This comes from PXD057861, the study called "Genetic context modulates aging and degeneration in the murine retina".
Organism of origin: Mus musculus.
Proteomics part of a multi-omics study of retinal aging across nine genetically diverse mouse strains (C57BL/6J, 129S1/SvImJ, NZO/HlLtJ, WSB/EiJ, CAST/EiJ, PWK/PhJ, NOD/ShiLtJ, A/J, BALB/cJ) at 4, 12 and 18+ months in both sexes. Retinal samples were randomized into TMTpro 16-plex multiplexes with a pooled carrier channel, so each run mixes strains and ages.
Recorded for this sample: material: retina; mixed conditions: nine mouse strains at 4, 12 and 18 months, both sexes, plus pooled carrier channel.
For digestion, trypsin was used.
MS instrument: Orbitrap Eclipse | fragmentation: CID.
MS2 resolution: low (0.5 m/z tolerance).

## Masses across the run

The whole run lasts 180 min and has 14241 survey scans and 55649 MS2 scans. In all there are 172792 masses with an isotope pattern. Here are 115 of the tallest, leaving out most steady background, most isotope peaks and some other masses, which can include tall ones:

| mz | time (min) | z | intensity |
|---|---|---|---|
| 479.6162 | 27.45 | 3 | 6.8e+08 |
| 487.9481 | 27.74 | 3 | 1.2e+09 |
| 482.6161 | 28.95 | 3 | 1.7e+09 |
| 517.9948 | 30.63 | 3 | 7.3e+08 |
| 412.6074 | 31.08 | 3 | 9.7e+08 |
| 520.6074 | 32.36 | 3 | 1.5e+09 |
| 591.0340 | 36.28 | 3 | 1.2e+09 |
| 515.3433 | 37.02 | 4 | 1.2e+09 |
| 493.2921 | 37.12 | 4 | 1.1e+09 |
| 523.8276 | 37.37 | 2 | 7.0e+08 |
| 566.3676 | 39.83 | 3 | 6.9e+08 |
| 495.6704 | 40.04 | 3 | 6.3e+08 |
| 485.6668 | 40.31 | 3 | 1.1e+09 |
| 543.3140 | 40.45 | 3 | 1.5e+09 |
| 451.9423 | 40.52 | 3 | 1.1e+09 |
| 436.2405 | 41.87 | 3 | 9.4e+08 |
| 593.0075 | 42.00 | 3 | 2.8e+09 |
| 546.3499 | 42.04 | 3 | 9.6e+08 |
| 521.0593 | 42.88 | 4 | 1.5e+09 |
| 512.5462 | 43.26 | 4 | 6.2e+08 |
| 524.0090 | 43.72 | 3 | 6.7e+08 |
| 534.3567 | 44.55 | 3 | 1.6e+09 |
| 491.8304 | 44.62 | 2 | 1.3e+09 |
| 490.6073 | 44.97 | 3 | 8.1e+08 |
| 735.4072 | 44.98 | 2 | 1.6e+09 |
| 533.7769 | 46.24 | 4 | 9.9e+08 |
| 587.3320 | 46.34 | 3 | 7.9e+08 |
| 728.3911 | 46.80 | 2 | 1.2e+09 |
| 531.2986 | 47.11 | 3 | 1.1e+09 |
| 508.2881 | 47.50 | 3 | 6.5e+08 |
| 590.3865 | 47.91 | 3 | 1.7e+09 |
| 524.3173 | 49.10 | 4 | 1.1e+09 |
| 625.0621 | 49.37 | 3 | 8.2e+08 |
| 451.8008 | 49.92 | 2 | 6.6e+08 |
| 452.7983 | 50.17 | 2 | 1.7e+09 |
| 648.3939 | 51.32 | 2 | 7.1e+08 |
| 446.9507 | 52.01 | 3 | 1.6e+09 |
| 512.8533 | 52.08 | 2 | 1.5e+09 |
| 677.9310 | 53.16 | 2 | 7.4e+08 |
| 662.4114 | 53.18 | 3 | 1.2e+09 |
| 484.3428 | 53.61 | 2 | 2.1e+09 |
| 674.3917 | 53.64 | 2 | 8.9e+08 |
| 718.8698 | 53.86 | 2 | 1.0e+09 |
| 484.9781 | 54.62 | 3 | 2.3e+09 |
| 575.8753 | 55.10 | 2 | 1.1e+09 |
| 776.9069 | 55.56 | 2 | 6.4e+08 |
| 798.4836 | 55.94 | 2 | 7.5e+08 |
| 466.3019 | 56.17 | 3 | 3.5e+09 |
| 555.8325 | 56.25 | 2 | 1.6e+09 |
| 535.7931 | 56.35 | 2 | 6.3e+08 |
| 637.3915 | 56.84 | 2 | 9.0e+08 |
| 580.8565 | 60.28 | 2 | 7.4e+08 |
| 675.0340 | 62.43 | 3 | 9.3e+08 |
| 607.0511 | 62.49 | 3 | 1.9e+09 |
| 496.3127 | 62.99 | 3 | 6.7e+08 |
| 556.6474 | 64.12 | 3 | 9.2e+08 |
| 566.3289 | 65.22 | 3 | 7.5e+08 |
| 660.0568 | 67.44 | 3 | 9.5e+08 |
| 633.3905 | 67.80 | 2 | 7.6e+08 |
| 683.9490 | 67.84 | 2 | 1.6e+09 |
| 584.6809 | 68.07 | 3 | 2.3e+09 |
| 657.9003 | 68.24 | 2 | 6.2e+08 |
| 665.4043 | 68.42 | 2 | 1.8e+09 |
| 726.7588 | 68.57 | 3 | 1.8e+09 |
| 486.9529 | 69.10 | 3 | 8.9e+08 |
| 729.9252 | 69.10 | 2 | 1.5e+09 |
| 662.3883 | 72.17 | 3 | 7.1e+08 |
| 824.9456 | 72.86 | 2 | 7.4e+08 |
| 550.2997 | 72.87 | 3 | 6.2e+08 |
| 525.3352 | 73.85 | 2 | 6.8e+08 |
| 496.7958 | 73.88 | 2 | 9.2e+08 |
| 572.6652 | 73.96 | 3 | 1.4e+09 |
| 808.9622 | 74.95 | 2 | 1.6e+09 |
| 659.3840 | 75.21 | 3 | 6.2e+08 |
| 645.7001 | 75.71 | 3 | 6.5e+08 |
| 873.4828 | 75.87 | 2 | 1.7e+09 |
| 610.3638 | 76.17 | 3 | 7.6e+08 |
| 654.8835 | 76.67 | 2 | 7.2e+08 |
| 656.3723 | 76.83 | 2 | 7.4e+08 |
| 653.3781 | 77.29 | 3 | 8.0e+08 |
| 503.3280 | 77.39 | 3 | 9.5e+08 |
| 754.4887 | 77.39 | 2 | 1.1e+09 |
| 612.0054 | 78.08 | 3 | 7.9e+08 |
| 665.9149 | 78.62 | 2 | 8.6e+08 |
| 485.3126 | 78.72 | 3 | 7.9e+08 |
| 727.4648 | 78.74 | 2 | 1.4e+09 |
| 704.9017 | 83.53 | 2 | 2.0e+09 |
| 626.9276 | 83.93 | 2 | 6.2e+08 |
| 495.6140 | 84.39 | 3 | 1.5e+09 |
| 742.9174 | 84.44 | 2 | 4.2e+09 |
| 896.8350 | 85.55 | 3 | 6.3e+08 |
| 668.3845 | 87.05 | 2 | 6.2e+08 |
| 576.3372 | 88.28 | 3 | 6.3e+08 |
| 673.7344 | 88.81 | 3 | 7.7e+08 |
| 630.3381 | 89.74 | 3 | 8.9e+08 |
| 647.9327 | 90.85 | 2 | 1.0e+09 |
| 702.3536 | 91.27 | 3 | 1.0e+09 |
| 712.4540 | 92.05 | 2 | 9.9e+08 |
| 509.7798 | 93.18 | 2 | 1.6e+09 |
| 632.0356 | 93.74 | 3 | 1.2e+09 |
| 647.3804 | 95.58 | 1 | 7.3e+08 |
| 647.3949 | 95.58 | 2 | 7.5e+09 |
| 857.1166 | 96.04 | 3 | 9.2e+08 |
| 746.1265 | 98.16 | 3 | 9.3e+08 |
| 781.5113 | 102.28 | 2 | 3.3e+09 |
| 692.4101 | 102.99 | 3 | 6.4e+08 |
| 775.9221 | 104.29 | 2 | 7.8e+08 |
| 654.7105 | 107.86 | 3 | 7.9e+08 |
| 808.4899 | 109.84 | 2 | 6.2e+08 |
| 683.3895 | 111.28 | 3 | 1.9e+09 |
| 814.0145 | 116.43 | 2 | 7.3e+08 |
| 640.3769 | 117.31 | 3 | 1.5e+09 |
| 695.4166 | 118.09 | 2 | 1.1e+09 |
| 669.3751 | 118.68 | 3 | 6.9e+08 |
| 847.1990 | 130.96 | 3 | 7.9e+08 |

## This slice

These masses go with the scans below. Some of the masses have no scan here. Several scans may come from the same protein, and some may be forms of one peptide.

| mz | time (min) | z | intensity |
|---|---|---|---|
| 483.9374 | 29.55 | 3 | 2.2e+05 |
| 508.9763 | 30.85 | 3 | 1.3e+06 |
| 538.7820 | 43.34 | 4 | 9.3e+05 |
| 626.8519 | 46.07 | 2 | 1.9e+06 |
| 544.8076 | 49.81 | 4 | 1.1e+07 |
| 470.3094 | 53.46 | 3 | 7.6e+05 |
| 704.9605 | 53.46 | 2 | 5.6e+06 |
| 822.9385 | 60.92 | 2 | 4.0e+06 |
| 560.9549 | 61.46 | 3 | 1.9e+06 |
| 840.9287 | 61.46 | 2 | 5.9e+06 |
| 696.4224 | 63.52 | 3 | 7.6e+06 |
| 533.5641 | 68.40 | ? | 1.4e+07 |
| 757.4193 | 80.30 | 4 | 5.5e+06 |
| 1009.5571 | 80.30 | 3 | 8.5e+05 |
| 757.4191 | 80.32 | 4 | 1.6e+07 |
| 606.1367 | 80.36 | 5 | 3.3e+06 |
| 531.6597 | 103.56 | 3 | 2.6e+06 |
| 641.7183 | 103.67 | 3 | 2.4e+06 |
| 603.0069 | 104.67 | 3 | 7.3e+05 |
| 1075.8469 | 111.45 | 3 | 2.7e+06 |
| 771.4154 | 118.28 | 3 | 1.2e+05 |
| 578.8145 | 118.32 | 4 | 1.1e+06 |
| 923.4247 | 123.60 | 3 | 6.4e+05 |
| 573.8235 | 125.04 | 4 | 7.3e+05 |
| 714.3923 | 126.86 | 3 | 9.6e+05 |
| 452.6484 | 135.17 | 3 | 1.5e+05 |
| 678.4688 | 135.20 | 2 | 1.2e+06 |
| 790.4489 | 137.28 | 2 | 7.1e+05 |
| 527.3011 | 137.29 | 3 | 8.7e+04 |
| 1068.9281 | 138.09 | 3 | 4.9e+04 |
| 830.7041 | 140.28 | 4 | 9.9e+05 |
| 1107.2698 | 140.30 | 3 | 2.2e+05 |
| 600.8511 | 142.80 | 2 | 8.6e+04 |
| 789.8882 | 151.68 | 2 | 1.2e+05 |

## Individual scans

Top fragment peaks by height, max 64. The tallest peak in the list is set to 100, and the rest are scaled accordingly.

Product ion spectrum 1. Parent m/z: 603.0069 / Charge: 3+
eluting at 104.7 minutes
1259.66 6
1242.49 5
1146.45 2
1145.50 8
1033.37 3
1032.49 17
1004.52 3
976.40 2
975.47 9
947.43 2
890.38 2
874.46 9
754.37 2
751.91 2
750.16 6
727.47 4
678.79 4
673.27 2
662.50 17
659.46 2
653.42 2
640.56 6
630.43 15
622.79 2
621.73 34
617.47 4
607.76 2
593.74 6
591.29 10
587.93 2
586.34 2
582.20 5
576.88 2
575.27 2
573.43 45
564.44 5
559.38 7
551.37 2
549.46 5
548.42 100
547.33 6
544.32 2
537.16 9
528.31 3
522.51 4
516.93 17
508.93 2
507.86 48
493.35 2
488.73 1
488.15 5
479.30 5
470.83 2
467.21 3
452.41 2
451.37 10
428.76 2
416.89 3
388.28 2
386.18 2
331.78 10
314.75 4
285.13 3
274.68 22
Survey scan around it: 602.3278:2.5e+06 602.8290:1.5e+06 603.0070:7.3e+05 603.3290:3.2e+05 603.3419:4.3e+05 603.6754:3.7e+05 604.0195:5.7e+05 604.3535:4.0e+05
Assignment: [TMTpro]-GMFSFTGLNPK[TMTpro] - 99%
Protein: Aspartate aminotransferase, cytoplasmic (Got1, P05201)
Peak annotations:
mz,ion
274.68,y2++
331.78,y3++
416.89,y5++
428.76,b5-H2O++
451.37,y1+
452.41,y1+ iso1
467.21,y6++
479.30,b6-H2O++
493.35,b2+
507.86,b7-H2O++
516.93,b7++
548.42,y2+
549.46,y2+ iso1
564.44,b8-H2O++
573.43,b8++
621.73,b9-H2O++
630.43,b9++
662.50,y3+
678.79,b10++
727.47,b4+
874.46,b5+
975.47,b6+
976.40,b6+ iso1
1032.49,b7+
1033.37,b7+ iso1
1145.50,b8+
1146.45,b8+ iso1
1259.66,b9+

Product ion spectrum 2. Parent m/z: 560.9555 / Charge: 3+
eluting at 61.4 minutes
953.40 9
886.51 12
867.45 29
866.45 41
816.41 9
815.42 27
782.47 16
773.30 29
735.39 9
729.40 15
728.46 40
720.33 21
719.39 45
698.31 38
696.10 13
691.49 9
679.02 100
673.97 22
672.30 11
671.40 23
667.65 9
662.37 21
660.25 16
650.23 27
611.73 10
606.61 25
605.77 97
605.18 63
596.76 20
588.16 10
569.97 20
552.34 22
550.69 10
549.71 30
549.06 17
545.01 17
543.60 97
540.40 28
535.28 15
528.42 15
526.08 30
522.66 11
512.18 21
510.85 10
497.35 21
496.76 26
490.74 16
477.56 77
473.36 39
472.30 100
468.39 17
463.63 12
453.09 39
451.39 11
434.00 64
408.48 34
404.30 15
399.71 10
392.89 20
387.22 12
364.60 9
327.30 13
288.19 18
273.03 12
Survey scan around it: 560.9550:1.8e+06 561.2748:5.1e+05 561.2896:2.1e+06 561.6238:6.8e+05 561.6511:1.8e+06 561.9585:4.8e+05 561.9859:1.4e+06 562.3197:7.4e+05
Assignment: [TMTpro]-EDLGFSGQAPAER - 99%
Protein: Prosaposin receptor GPR37 (Gpr37, Q9QY42)
Peak annotations:
mz,ion
408.48,y8++
468.39,b6-H2O++
472.30,y4+
473.36,y4+ iso1
477.56,b6++
569.97,b8++
605.77,b9++
662.37,b3+
671.40,y6+
672.30,y6+ iso1
719.39,b4+
720.33,b4+ iso1
728.46,y7+
729.40,y7+ iso1
815.42,y8+
816.41,y8+ iso1
866.45,b5+
867.45,b5+ iso1

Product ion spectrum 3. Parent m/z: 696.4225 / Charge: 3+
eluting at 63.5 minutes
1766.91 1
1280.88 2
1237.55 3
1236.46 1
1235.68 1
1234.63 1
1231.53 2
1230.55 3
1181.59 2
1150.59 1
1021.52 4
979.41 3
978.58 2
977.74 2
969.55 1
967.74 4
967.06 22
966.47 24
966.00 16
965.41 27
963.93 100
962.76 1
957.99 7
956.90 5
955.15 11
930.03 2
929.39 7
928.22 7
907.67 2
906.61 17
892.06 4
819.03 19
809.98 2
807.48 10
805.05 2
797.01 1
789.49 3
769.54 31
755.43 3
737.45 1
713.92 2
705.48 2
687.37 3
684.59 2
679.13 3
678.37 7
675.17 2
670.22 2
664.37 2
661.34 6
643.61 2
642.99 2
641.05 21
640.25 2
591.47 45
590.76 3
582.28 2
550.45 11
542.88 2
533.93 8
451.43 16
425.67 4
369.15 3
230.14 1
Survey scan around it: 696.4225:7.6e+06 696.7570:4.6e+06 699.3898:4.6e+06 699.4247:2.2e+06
Assignment: [TMTpro]-K[TMTpro]LSEDVEQVK[TMTpro] - 99%
Protein: Syntaxin-1B (Stx1b, P61264)
Peak annotations:
mz,ion
369.15,b1++
451.43,y1+
533.93,b4++
550.45,y2+
591.47,b5++
641.05,b6++
661.34,y3-NH3+
678.37,y3+
705.48,b7++
769.54,b8++
789.49,y4-H2O+
807.48,y4+
819.03,b9++
906.61,y5+
907.67,y5+ iso1
1021.52,y6+
1150.59,y7+
1237.55,y8+
1280.88,b6+

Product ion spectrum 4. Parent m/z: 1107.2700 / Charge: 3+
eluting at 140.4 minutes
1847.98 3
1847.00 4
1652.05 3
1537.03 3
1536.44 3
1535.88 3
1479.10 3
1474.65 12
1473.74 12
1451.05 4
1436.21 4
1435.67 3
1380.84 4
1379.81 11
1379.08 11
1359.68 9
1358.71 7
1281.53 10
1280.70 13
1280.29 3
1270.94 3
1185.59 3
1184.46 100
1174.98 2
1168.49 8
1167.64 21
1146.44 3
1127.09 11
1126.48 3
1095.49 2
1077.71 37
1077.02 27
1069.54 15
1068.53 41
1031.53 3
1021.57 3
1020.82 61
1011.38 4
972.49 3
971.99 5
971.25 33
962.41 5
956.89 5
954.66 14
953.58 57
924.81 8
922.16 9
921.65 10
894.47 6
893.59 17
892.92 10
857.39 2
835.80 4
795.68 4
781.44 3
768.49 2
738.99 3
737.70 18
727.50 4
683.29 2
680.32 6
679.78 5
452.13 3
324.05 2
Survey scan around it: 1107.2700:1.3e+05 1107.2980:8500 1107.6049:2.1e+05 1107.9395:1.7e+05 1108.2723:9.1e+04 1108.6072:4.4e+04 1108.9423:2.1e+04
Assignment: [TMTpro]-DFVDHIDLVDPVDGVVLVDPEYLK[TMTpro] - 99%
Protein: Beta-arrestin-1 (Arrb1, Q8BWG8)
Peak annotations:
mz,ion
679.78,b9++
727.50,y3+
737.70,b10++
768.49,y11++
781.44,b4+
892.92,b13++
921.65,b14++
953.58,y5+
954.66,y5+ iso1
971.25,b15++
1020.82,b16++
1031.53,b6+
1068.53,y6+
1069.54,y6+ iso1
1077.02,b17++
1127.09,b18++
1146.44,b7+
1167.64,y7+
1168.49,y7+ iso1
1184.46,b19++
1280.70,y8+
1281.53,y8+ iso1
1358.71,b9+
1379.08,b22++
1379.81,y9+
1380.84,y9+ iso1
1451.05,y23++
1473.74,b10+
1474.65,b10+ iso1
1535.88,y11+
1847.00,y14+
1847.98,y14+ iso1

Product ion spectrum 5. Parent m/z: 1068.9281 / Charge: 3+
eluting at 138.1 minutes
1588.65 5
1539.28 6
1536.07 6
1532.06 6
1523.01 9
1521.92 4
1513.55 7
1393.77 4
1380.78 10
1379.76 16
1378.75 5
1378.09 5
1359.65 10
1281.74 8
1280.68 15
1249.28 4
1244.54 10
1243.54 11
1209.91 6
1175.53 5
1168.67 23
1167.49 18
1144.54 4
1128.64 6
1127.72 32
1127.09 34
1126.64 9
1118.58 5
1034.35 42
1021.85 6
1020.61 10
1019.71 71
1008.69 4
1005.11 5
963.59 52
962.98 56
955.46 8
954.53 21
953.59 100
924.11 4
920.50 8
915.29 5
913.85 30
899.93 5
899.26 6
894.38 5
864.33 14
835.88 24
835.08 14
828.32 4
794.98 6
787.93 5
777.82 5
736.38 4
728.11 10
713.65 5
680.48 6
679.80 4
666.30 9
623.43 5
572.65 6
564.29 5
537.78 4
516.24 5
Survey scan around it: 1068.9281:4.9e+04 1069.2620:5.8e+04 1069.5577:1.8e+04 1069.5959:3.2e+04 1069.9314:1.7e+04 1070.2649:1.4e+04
Against scan 4, the neutral mass is about 115.03 Da lighter. Shared peaks include scan 4's y5+, y7+, y8+ and y9+. Shifted by that mass, divided by the ion's charge: scan 4's b4+ to 666.30 (b3+ here), b9+ to 1243.54 (b8+ here), b10++ to 679.80 (b9++ here), b13++ to 835.88 (b12++ here), b14++ to 864.33 (b13++ here).
Assignment: [TMTpro]-FVDHIDLVDPVDGVVLVDPEYLK[TMTpro] - 99%
Protein: Beta-arrestin-1 (Arrb1, Q8BWG8)
Peak annotations:
mz,ion
516.24,b6++
564.29,y2+
666.30,b3+
679.80,b9++
777.82,b11++
835.88,b12++
864.33,b13++
913.85,b14++
924.11,y14++
953.59,y5+
954.53,y5+ iso1
962.98,b15++
1019.71,b16++
1127.09,b18++
1144.54,b7+
1167.49,y7+
1243.54,b8+
1244.54,b8+ iso1
1280.68,y8+
1281.74,y8+ iso1
1379.76,y9+
1380.78,y9+ iso1

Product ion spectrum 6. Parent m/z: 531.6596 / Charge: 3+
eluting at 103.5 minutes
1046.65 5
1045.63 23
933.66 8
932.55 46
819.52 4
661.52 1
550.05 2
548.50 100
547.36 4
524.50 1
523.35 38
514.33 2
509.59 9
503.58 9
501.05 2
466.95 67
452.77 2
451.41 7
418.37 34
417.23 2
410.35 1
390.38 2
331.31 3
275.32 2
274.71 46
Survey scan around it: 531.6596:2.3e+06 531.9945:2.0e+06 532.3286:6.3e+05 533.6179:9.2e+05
Assignment: [TMTpro]-ENIRDIPK[TMTpro] - 80% or [TMTpro]-RSQQQLPK[TMTpro] - 10%
The evidence is split between these peptides.
Protein: Intermembrane lipid transfer protein VPS13B (Vps13b, Q80TY5), if the peptide is right
Peak annotations for the first candidate:
mz,ion
274.71,y2++ or b2++
451.41,y1+
466.95,y5++ or b5++
523.35,y6++ or b6++
548.50,y2+
932.55,y5+ or b5+
1045.63,b6+ or y6+

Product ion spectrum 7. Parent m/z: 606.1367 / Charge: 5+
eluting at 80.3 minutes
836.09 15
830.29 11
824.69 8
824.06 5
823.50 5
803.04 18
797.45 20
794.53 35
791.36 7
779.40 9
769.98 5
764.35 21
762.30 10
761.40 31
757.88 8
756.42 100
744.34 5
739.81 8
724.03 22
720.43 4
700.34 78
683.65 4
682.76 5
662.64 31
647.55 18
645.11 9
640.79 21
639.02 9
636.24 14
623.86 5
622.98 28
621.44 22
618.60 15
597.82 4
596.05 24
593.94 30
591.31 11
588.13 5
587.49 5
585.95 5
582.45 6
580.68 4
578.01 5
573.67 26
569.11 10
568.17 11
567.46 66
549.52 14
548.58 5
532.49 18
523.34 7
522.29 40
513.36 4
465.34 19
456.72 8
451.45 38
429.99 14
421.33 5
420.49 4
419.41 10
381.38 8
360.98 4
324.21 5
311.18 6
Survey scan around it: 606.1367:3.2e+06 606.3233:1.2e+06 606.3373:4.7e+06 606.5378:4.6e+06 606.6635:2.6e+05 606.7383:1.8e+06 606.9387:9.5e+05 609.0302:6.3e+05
Assignment: [TMTpro]-NIDNPAIADIYTEHAHQVVVAK[TMTpro] - 99%
Protein: WD repeat-containing protein 1 (Wdr1, O88342)
Peak annotations:
mz,ion
419.41,b1+
420.49,b1+ iso1
451.45,y1+
522.29,y2+
523.34,y2+ iso1
532.49,b2+
621.44,y3+
639.02,y14+++
647.55,b3+
662.64,y15+++
700.34,y16+++
720.43,y4+
724.03,y17+++
756.42,y18+++
761.40,b4+
794.53,y19+++ or b12-H2O++
836.09,b20+++

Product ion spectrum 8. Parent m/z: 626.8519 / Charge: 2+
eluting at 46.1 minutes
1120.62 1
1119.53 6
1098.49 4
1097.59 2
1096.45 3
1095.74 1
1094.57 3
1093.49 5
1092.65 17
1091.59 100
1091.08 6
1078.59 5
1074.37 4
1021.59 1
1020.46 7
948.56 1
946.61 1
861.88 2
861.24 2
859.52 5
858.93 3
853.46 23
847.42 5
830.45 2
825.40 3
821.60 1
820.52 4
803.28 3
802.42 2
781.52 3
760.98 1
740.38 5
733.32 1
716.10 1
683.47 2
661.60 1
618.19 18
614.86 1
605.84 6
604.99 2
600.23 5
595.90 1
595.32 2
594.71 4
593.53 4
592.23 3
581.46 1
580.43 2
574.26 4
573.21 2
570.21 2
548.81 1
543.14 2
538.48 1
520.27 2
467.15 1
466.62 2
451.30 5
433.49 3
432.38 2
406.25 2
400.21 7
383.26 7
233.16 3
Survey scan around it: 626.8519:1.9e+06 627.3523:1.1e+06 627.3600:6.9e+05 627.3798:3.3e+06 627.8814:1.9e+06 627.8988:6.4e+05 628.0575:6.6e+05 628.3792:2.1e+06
Assignment: unassigned

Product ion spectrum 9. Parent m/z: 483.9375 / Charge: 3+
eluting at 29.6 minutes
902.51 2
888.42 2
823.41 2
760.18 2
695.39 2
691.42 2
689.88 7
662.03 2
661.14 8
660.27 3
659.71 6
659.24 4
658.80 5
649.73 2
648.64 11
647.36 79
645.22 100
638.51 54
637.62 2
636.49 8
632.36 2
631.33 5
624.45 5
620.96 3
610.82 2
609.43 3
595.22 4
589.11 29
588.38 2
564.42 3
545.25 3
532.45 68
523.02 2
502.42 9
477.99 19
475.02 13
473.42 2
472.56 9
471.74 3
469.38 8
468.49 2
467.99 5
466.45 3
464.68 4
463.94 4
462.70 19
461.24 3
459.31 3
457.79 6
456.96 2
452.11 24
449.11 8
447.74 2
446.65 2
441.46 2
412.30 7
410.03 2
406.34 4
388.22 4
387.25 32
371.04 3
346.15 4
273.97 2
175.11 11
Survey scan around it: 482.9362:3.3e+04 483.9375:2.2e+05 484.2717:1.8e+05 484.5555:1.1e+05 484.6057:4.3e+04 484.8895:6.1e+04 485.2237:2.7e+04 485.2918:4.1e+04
Assignment: [TMTpro]-TREQEDIVR - 99%
Protein: Intersectin-2 (Itsn2, Q9Z0R6)
Peak annotations:
mz,ion
175.11,y1+
387.25,y3+
388.22,y3+ iso1
406.34,b1+
475.02,b5++
477.99,parent-H2O+++
502.42,y4+
532.45,b6++
589.11,b7++
631.33,y5+
632.36,y5+ iso1
638.51,b8++
691.42,b3+
888.42,y7+

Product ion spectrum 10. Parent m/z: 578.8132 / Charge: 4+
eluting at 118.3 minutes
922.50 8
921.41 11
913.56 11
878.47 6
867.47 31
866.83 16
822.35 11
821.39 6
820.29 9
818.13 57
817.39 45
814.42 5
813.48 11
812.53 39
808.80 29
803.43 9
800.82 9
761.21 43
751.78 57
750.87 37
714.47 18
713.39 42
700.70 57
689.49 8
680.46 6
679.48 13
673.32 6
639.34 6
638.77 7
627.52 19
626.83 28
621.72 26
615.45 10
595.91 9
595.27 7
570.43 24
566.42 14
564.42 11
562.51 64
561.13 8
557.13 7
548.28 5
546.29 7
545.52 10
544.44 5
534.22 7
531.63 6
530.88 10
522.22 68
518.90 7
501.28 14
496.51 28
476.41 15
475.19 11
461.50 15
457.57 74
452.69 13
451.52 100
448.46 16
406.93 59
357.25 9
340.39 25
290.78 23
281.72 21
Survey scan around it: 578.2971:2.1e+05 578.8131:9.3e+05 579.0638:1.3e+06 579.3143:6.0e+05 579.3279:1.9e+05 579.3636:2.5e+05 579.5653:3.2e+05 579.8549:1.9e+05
Assignment: [TMTpro]-GFGFVTFESEDIVEK[TMTpro] - 99%
Protein: RNA-binding protein Musashi homolog 1 (Msi1, Q61474)
Peak annotations:
mz,ion
290.78,y2++
340.39,y3++
451.52,y1+
452.69,y1+ iso1
518.90,y6++
530.88,b7++
548.28,b3-H2O+
562.51,y7++
566.42,b3+
595.27,b8++
626.83,y8++
679.48,y3+
680.46,y3+ iso1
700.70,y9++
713.39,b4+
714.47,b4+ iso1
750.87,y10++
761.21,b11++
800.82,y11++
812.53,b5+
813.48,b5+ iso1
817.39,b12++
913.56,b6+

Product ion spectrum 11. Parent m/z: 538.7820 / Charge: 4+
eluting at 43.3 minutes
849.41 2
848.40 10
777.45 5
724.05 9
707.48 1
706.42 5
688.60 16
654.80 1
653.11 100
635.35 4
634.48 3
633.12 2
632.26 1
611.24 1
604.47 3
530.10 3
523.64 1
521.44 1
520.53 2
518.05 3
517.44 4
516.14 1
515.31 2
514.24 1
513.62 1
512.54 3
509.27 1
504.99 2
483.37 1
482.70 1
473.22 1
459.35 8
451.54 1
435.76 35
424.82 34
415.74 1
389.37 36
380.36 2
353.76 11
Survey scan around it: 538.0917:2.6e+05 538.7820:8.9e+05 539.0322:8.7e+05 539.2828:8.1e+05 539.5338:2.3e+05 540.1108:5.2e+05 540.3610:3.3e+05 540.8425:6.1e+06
Assignment: [TMTpro]-TGGDAAAPGAAGTQAELPHR - 90%
Protein: Protein ERGIC-53 (Lman1, Q9D0F3)
Peak annotations:
mz,ion
353.76,b5++
389.37,b6++
424.82,b7++
435.76,y13+++
459.35,y14+++
520.53,b3+
521.44,b3+ iso1
604.47,y12++
635.35,b4+
653.11,y13++
688.60,y14++
706.42,b5+
707.48,b5+ iso1
724.05,y15++
777.45,b6+
848.40,b7+
849.41,b7+ iso1

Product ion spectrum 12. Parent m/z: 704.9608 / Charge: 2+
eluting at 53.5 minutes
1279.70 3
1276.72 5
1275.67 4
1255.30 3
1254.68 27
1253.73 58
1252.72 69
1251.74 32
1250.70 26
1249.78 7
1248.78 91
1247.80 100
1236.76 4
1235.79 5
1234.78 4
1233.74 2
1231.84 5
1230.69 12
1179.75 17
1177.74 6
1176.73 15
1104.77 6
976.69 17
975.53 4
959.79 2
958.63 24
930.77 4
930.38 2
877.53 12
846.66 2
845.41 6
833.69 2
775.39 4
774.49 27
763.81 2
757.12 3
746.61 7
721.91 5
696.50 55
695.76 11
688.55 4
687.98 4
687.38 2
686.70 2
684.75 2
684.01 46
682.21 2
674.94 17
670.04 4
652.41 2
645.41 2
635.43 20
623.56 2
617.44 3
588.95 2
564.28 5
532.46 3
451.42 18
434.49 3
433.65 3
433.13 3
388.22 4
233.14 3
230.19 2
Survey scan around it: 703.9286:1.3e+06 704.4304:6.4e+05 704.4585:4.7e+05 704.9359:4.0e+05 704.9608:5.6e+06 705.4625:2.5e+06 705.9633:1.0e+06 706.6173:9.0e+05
Assignment: [TMTpro]-ARLEALK[TMTpro] - 95%
Protein: Aspartate aminotransferase, cytoplasmic (Got1, P05201)
Peak annotations:
mz,ion
451.42,y1+
532.46,b2+
564.28,y2+
635.43,y3+
645.41,b3+
695.76,parent-H2O++
774.49,b4+
775.39,b4+ iso1
845.41,b5+
877.53,y5+
958.63,b6+
959.79,b6+ iso1

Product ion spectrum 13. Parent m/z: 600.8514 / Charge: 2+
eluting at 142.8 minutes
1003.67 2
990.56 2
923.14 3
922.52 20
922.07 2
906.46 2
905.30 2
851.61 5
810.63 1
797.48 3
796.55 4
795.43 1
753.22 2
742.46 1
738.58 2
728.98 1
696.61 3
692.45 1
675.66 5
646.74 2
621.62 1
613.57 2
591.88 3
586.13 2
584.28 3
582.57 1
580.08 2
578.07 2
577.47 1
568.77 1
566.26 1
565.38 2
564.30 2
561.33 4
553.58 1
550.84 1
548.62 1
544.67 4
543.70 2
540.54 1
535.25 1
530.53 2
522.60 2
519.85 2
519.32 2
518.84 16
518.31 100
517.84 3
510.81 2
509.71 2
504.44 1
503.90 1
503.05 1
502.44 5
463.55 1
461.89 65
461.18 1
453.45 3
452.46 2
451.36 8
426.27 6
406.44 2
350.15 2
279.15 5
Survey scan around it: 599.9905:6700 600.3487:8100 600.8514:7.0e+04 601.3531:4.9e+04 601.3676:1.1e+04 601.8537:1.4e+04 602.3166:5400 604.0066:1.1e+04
Assignment: [TMTpro]-TQGFLALF - 60%
Protein: RuvB-like 2 (Ruvbl2, Q9WTM5), if the peptide is right
Peak annotations:
mz,ion
279.15,y2+
350.15,y3+
591.88,parent-H2O++
851.61,b5+
922.52,b6+

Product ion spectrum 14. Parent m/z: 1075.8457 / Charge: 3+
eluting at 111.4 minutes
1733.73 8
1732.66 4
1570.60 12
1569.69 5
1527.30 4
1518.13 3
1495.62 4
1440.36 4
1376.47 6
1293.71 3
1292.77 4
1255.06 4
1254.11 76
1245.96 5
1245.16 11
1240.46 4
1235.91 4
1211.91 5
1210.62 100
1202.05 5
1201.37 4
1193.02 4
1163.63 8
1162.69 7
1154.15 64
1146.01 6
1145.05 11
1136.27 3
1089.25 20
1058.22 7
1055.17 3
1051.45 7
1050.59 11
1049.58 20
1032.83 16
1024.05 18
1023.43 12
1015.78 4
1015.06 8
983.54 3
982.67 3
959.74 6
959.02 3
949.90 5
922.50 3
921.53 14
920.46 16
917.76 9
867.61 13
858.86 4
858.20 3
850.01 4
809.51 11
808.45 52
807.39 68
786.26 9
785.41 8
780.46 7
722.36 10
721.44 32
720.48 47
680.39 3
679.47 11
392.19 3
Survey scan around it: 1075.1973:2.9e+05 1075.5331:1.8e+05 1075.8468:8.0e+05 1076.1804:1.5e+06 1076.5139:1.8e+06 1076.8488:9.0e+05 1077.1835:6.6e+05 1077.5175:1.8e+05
Assignment: [TMTpro]-SSTVTSDDNDNEYTTELELSPFSTIR - 99%
Protein: Prosaposin receptor GPR37 (Gpr37, Q9QY42)
Peak annotations:
mz,ion
392.19,b1+
679.47,b4+
680.39,b4+ iso1
720.48,y6+
780.46,b5+
807.39,y7+
867.61,b6+
917.76,b14++
920.46,y8+
959.02,b15-H2O++
982.67,b7+
1023.43,b16-H2O++
1032.83,b16++
1049.58,y9+
1050.59,y9+ iso1
1089.25,b17++
1162.69,y10+
1569.69,b12+
1732.66,b13+

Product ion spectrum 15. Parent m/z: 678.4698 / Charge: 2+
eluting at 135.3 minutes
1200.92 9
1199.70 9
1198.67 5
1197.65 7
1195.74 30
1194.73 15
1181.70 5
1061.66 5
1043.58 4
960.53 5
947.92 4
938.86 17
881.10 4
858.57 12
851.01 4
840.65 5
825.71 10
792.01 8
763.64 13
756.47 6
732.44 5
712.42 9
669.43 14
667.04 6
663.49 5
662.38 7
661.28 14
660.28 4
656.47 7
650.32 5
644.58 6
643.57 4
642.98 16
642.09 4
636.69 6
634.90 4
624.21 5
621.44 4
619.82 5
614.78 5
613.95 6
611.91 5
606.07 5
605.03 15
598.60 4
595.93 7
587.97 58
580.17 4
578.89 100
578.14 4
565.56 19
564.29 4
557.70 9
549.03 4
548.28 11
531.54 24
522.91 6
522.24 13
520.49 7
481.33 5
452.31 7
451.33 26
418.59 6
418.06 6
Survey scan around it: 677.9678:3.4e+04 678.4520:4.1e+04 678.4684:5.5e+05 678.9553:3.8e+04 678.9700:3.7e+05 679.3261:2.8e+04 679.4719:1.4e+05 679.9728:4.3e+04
Assignment: [TMTpro]-LLLTLPLLR - 90%
Protein: Steroid hormone receptor ERR2 (Esrrb, Q61539) (or a close relative)
Peak annotations:
mz,ion
418.59,b1+
531.54,b2+
644.58,b3+
669.43,parent-H2O++
712.42,y6+
825.71,y7+
840.65,b5-H2O+
858.57,b5+
938.86,y8+

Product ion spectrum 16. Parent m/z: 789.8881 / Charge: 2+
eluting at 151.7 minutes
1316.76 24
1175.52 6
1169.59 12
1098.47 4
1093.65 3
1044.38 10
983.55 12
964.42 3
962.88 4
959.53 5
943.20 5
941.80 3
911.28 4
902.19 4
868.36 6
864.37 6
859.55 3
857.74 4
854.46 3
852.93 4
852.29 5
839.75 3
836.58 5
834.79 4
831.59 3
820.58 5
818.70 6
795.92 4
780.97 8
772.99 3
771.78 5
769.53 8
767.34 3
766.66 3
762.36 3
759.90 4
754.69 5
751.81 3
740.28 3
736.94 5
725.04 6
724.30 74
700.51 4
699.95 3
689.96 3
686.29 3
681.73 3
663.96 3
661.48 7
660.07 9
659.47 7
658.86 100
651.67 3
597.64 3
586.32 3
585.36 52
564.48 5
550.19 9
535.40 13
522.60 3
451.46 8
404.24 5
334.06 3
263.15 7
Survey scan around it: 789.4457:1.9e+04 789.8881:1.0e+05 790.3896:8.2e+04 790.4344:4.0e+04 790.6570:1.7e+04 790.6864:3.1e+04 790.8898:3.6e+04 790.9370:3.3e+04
Assignment: [TMTpro]-VMPYGMDAFML - 99%
Protein: RNA-binding protein Musashi homolog 1 (Msi1, Q61474)
Peak annotations:
mz,ion
263.15,y2+
404.24,b1+
535.40,b2+
780.97,parent-H2O++
983.55,b6+
1044.38,y9+
1098.47,b7+
1169.59,b8+
1175.52,y10+
1316.76,b9+

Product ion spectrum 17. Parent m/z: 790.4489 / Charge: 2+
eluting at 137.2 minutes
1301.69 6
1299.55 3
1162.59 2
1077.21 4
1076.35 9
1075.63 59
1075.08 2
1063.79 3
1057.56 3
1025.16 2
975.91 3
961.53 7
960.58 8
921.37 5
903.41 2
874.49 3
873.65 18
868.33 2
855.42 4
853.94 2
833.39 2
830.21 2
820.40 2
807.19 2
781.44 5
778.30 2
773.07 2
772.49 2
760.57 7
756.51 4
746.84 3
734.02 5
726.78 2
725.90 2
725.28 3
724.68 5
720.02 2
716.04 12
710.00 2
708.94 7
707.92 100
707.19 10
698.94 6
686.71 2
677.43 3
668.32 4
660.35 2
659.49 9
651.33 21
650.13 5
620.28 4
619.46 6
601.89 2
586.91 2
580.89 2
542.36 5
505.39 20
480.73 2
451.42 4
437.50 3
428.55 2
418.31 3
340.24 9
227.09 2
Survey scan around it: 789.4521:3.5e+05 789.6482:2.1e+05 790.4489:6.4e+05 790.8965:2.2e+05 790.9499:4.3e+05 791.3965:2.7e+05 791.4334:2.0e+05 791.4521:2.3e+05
Assignment: [TMTpro]-IVAATLSDPELF - 99%
Protein: Aspartate aminotransferase, cytoplasmic (Got1, P05201)
Peak annotations:
mz,ion
418.31,b1+
505.39,y4+
659.49,b4+
660.35,b4+ iso1
707.19,y6+
760.57,b5+
781.44,parent-H2O++
820.40,y7+
855.42,b6-H2O+
873.65,b6+
874.49,b6+ iso1
903.41,y8-H2O+
921.37,y8+
960.58,b7+
1057.56,b8-H2O+
1075.63,b8+
1162.59,y11+
1301.69,b10+

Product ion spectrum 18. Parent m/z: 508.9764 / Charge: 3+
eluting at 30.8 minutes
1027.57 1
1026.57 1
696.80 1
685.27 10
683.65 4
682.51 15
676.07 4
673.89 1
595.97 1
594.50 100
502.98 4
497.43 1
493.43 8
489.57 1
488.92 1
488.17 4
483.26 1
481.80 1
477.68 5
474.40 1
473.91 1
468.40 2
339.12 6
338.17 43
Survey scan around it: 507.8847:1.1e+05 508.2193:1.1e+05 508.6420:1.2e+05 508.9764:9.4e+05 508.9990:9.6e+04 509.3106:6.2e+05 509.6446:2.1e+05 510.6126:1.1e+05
Assignment: [TMTpro]-K[TMTpro]VVHDYR - 80%
Protein: Sideroflexin-1 (Sfxn1, Q99JR1), if the peptide is right
Peak annotations:
mz,ion
338.17,y2+
502.98,parent-H2O+++
594.50,b5++
676.07,b6++

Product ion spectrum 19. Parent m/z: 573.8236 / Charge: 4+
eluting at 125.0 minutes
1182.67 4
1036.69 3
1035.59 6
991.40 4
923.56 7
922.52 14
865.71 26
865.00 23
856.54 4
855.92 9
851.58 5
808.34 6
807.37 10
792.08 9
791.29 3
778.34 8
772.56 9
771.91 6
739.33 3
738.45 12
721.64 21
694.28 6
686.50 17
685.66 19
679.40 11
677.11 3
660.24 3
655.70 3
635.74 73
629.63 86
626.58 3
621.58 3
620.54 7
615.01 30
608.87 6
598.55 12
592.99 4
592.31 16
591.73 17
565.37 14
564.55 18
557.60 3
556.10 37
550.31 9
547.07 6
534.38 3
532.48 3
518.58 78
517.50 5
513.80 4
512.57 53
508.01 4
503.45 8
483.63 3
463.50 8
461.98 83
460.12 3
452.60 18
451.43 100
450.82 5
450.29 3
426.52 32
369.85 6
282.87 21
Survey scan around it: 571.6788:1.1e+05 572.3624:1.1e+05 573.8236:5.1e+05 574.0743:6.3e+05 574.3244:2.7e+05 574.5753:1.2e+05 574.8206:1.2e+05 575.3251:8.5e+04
Assignment: [TMTpro]-TQGFLALFSGDTGEIK[TMTpro] - 99%
Protein: RuvB-like 2 (Ruvbl2, Q9WTM5)
Peak annotations:
mz,ion
282.87,y2++
426.52,y5++ or b5++
451.43,y1+
452.60,y1+ iso1
461.98,b6++
512.57,y7++
518.58,b7++
534.38,b2+
556.10,y8++
564.55,y2+
592.31,b8++
626.58,b9-H2O++
629.63,y9++
635.74,b9++
721.64,y11++ or b11++
738.45,b4+
739.33,b4+ iso1
865.00,b14++
922.52,b6+
923.56,b6+ iso1
1035.59,b7+
1036.69,b7+ iso1
1182.67,b8+

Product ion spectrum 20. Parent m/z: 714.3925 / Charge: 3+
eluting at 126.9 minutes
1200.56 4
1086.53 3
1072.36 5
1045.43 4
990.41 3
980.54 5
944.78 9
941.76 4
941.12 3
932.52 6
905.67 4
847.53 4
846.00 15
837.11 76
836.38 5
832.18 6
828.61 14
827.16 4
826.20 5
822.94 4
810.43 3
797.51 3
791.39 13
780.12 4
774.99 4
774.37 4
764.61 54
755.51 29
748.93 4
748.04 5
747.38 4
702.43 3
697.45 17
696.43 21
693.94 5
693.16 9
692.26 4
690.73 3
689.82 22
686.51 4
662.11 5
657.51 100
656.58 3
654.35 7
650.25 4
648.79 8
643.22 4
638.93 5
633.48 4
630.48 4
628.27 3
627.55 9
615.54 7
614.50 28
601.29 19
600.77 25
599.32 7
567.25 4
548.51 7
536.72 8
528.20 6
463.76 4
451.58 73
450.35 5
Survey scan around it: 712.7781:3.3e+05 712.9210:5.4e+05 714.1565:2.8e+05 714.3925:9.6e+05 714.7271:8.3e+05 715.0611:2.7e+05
Assignment: [TMTpro]-MMETFQQLITYK[TMTpro] - 99%
Protein: Ubiquitin-protein ligase E3A (Ube3a, O08759)
Peak annotations:
mz,ion
451.58,y1+
536.72,b6++
600.77,b7++
614.50,y2+
615.54,y2+ iso1
657.51,b8++
696.43,b3+
755.51,b10-H2O++
764.61,b10++
797.51,b4+
828.61,y4+
837.11,b11-H2O++
846.00,b11++
941.76,y5+

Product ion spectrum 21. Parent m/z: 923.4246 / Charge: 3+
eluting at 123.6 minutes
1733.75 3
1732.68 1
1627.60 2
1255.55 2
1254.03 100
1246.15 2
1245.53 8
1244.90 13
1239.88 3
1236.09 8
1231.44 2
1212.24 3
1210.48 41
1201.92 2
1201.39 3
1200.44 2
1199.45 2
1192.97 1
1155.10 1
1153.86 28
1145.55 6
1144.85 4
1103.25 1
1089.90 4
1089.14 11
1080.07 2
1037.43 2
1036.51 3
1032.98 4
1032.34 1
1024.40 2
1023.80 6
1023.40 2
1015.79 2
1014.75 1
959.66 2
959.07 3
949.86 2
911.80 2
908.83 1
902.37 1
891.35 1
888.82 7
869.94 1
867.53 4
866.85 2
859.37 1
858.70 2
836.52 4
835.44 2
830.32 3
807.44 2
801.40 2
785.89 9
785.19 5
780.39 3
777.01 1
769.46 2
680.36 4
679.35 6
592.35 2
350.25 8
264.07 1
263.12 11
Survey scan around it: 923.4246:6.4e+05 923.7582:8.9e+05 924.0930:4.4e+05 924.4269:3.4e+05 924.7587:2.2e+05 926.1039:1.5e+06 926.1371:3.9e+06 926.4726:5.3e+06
Compared with scan 14, this peptide measures about 457.26 Da lighter. The peaks in common include that scan's b4+, b5+, b6+ and b17++. Shifted by that mass: scan 14's y6+ to 263.12 (y2+ here), y7+ to 350.25 (y3+ here).
Assignment: [TMTpro]-SSTVTSDDNDNEYTTELELSPF - 90%
Protein: Prosaposin receptor GPR37 (Gpr37, Q9QY42)
Peak annotations:
mz,ion
263.12,y2+
350.25,y3+
679.35,b4+
780.39,b5+
785.19,b12++
866.85,b13++
867.53,b6+
959.07,b15-H2O++
1036.51,y9+
1037.43,y9+ iso1
1080.07,b17-H2O++
1089.14,b17++
1153.86,b18++
1210.48,b19++
1245.53,b20-NH3++
1254.03,b20++

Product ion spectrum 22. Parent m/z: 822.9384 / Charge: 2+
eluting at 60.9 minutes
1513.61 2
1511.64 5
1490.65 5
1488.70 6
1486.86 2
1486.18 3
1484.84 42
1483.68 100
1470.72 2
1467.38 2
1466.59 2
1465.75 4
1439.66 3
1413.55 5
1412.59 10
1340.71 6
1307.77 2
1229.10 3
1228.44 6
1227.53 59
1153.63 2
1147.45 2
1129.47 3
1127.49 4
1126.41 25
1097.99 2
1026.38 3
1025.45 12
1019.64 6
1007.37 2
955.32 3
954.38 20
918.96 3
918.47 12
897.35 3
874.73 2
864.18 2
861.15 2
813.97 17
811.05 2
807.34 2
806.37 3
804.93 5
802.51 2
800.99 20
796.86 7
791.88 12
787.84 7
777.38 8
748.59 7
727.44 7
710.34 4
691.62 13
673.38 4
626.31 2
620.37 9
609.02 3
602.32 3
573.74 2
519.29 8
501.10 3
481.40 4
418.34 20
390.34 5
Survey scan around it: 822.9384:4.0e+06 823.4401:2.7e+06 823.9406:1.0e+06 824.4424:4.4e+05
Assignment: [TMTpro]-LTTAGAVTQC[Carbamidomethyl]YR - 99%
Protein: Large ribosomal subunit protein eL20 (Rpl18a, P62717)
Peak annotations:
mz,ion
390.34,a1+
418.34,b1+
519.29,b2+
602.32,b3-H2O+
620.37,b3+
626.31,y4+
673.38,b4-H2O+
691.62,b4+
710.34,y5-NH3+
727.44,y5+
748.59,b5+
813.97,parent-H2O++
897.35,y7+
918.47,b7+
954.38,y8+
955.32,y8+ iso1
1019.64,b8+
1025.45,y9+
1026.38,y9+ iso1
1126.41,y10+
1127.49,y10+ iso1
1227.53,y11+
1228.44,y11+ iso1
1307.77,b10+
1470.72,b11+

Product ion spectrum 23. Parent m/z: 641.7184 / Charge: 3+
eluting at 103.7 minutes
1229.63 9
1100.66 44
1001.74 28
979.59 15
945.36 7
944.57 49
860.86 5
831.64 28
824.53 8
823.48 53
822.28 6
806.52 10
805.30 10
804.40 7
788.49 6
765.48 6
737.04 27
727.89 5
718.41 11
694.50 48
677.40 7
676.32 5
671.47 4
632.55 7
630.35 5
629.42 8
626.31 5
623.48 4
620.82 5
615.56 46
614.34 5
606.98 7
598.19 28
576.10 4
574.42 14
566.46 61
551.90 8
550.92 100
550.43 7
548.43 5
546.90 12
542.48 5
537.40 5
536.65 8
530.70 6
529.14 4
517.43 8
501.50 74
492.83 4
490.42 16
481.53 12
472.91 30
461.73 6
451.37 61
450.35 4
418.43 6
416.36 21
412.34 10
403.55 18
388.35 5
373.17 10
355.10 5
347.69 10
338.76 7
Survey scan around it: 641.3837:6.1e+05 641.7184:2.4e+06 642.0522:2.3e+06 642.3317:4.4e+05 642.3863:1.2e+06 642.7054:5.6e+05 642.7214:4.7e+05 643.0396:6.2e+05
Assignment: [TMTpro]-IVSNLLGVEQDK[TMTpro] - 99%
Protein: Steroid hormone receptor ERR2 (Esrrb, Q61539)
Peak annotations:
mz,ion
347.69,y3++
412.34,y4++
416.36,b5++
418.43,b1+
451.37,y1+
472.91,b6++
481.53,y6-H2O++
490.42,y6++
501.50,b7++
517.43,b2+
546.90,y7++
548.43,y2-H2O+
550.92,b8++
566.46,y2+
615.56,b9++
677.40,y3-NH3+
694.50,y3+
718.41,b4+
737.04,b11++
806.52,y4-NH3+
823.48,y4+
824.53,y4+ iso1
831.64,b5+
944.57,b6+
979.59,y6+
1001.74,b7+
1100.66,b8+
1229.63,b9+

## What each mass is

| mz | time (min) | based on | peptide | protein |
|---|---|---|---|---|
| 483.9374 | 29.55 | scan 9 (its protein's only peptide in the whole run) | [TMTpro]-TREQEDIVR | Itsn2 (rests on one peptide) |
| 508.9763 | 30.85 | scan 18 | [TMTpro]-K[TMTpro]VVHDYR (uncertain) | Sfxn1, if the peptide is right |
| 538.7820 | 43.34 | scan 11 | [TMTpro]-TGGDAAAPGAAGTQAELPHR | Lman1 |
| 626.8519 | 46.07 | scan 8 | unlabelled | - |
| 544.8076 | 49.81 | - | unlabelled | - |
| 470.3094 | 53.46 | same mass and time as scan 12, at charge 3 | [TMTpro]-ARLEALK[TMTpro] | Got1 |
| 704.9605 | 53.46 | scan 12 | [TMTpro]-ARLEALK[TMTpro] | Got1 |
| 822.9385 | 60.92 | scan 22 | [TMTpro]-LTTAGAVTQC[Carbamidomethyl]YR | Rpl18a |
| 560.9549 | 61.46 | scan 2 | [TMTpro]-EDLGFSGQAPAER | Gpr37 |
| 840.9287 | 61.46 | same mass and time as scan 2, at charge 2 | [TMTpro]-EDLGFSGQAPAER | Gpr37 |
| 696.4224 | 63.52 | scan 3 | [TMTpro]-K[TMTpro]LSEDVEQVK[TMTpro] | Stx1b |
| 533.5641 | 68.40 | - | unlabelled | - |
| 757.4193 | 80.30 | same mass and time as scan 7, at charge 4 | [TMTpro]-NIDNPAIADIYTEHAHQVVVAK[TMTpro] | Wdr1 |
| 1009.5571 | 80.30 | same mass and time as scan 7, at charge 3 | [TMTpro]-NIDNPAIADIYTEHAHQVVVAK[TMTpro] | Wdr1 |
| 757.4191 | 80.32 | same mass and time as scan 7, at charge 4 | [TMTpro]-NIDNPAIADIYTEHAHQVVVAK[TMTpro] | Wdr1 |
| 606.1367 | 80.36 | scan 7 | [TMTpro]-NIDNPAIADIYTEHAHQVVVAK[TMTpro] | Wdr1 |
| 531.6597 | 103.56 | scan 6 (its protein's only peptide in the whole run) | [TMTpro]-ENIRDIPK[TMTpro] (uncertain) | Vps13b, if the peptide is right (rests on one peptide) |
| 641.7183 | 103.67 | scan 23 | [TMTpro]-IVSNLLGVEQDK[TMTpro] | Esrrb |
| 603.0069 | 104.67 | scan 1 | [TMTpro]-GMFSFTGLNPK[TMTpro] | Got1 |
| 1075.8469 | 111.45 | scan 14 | [TMTpro]-SSTVTSDDNDNEYTTELELSPFSTIR | Gpr37 |
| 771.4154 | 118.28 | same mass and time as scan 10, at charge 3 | [TMTpro]-GFGFVTFESEDIVEK[TMTpro] | Msi1 |
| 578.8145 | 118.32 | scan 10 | [TMTpro]-GFGFVTFESEDIVEK[TMTpro] | Msi1 |
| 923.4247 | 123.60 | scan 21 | [TMTpro]-SSTVTSDDNDNEYTTELELSPF | Gpr37 |
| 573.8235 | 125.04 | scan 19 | [TMTpro]-TQGFLALFSGDTGEIK[TMTpro] | Ruvbl2 |
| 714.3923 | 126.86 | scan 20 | [TMTpro]-MMETFQQLITYK[TMTpro] | Ube3a |
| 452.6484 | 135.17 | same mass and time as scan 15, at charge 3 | [TMTpro]-LLLTLPLLR | Esrrb (or a close relative) |
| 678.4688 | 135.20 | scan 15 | [TMTpro]-LLLTLPLLR | Esrrb (or a close relative) |
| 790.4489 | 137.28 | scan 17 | [TMTpro]-IVAATLSDPELF | Got1 |
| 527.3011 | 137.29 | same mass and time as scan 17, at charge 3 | [TMTpro]-IVAATLSDPELF | Got1 |
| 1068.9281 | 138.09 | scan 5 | [TMTpro]-FVDHIDLVDPVDGVVLVDPEYLK[TMTpro] | Arrb1 |
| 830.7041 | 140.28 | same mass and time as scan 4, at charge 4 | [TMTpro]-DFVDHIDLVDPVDGVVLVDPEYLK[TMTpro] | Arrb1 |
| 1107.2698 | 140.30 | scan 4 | [TMTpro]-DFVDHIDLVDPVDGVVLVDPEYLK[TMTpro] | Arrb1 |
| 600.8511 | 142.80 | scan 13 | [TMTpro]-TQGFLALF (uncertain) | Ruvbl2, if the peptide is right |
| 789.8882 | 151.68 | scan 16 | [TMTpro]-VMPYGMDAFML | Msi1 |

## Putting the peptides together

- Scans 1, 12 and 17: 3 peptides of Aspartate aminotransferase, cytoplasmic (Got1, P05201). These scans cover residues 306-317, 340-346 and 359-369 of its 413 residues.
- Scans 2, 14 and 21: 3 peptides of Prosaposin receptor GPR37 (Gpr37, Q9QY42). These scans cover residues 393-405 and 562-587 of its 600 residues.
- Scans 4 and 5: 2 peptides of Beta-arrestin-1 (Arrb1, Q8BWG8). These scans cover residues 26-49 of its 418 residues.
- Scans 10 and 16: 2 peptides of RNA-binding protein Musashi homolog 1 (Msi1, Q61474). These scans cover residues 151-165 and 202-212 of its 362 residues.
- Scans 15 and 23: 2 peptides of Steroid hormone receptor ERR2 (Esrrb, Q61539). These scans cover residues 212-223 and 392-400 of its 433 residues. 1 of the peptides could also come from a close relative.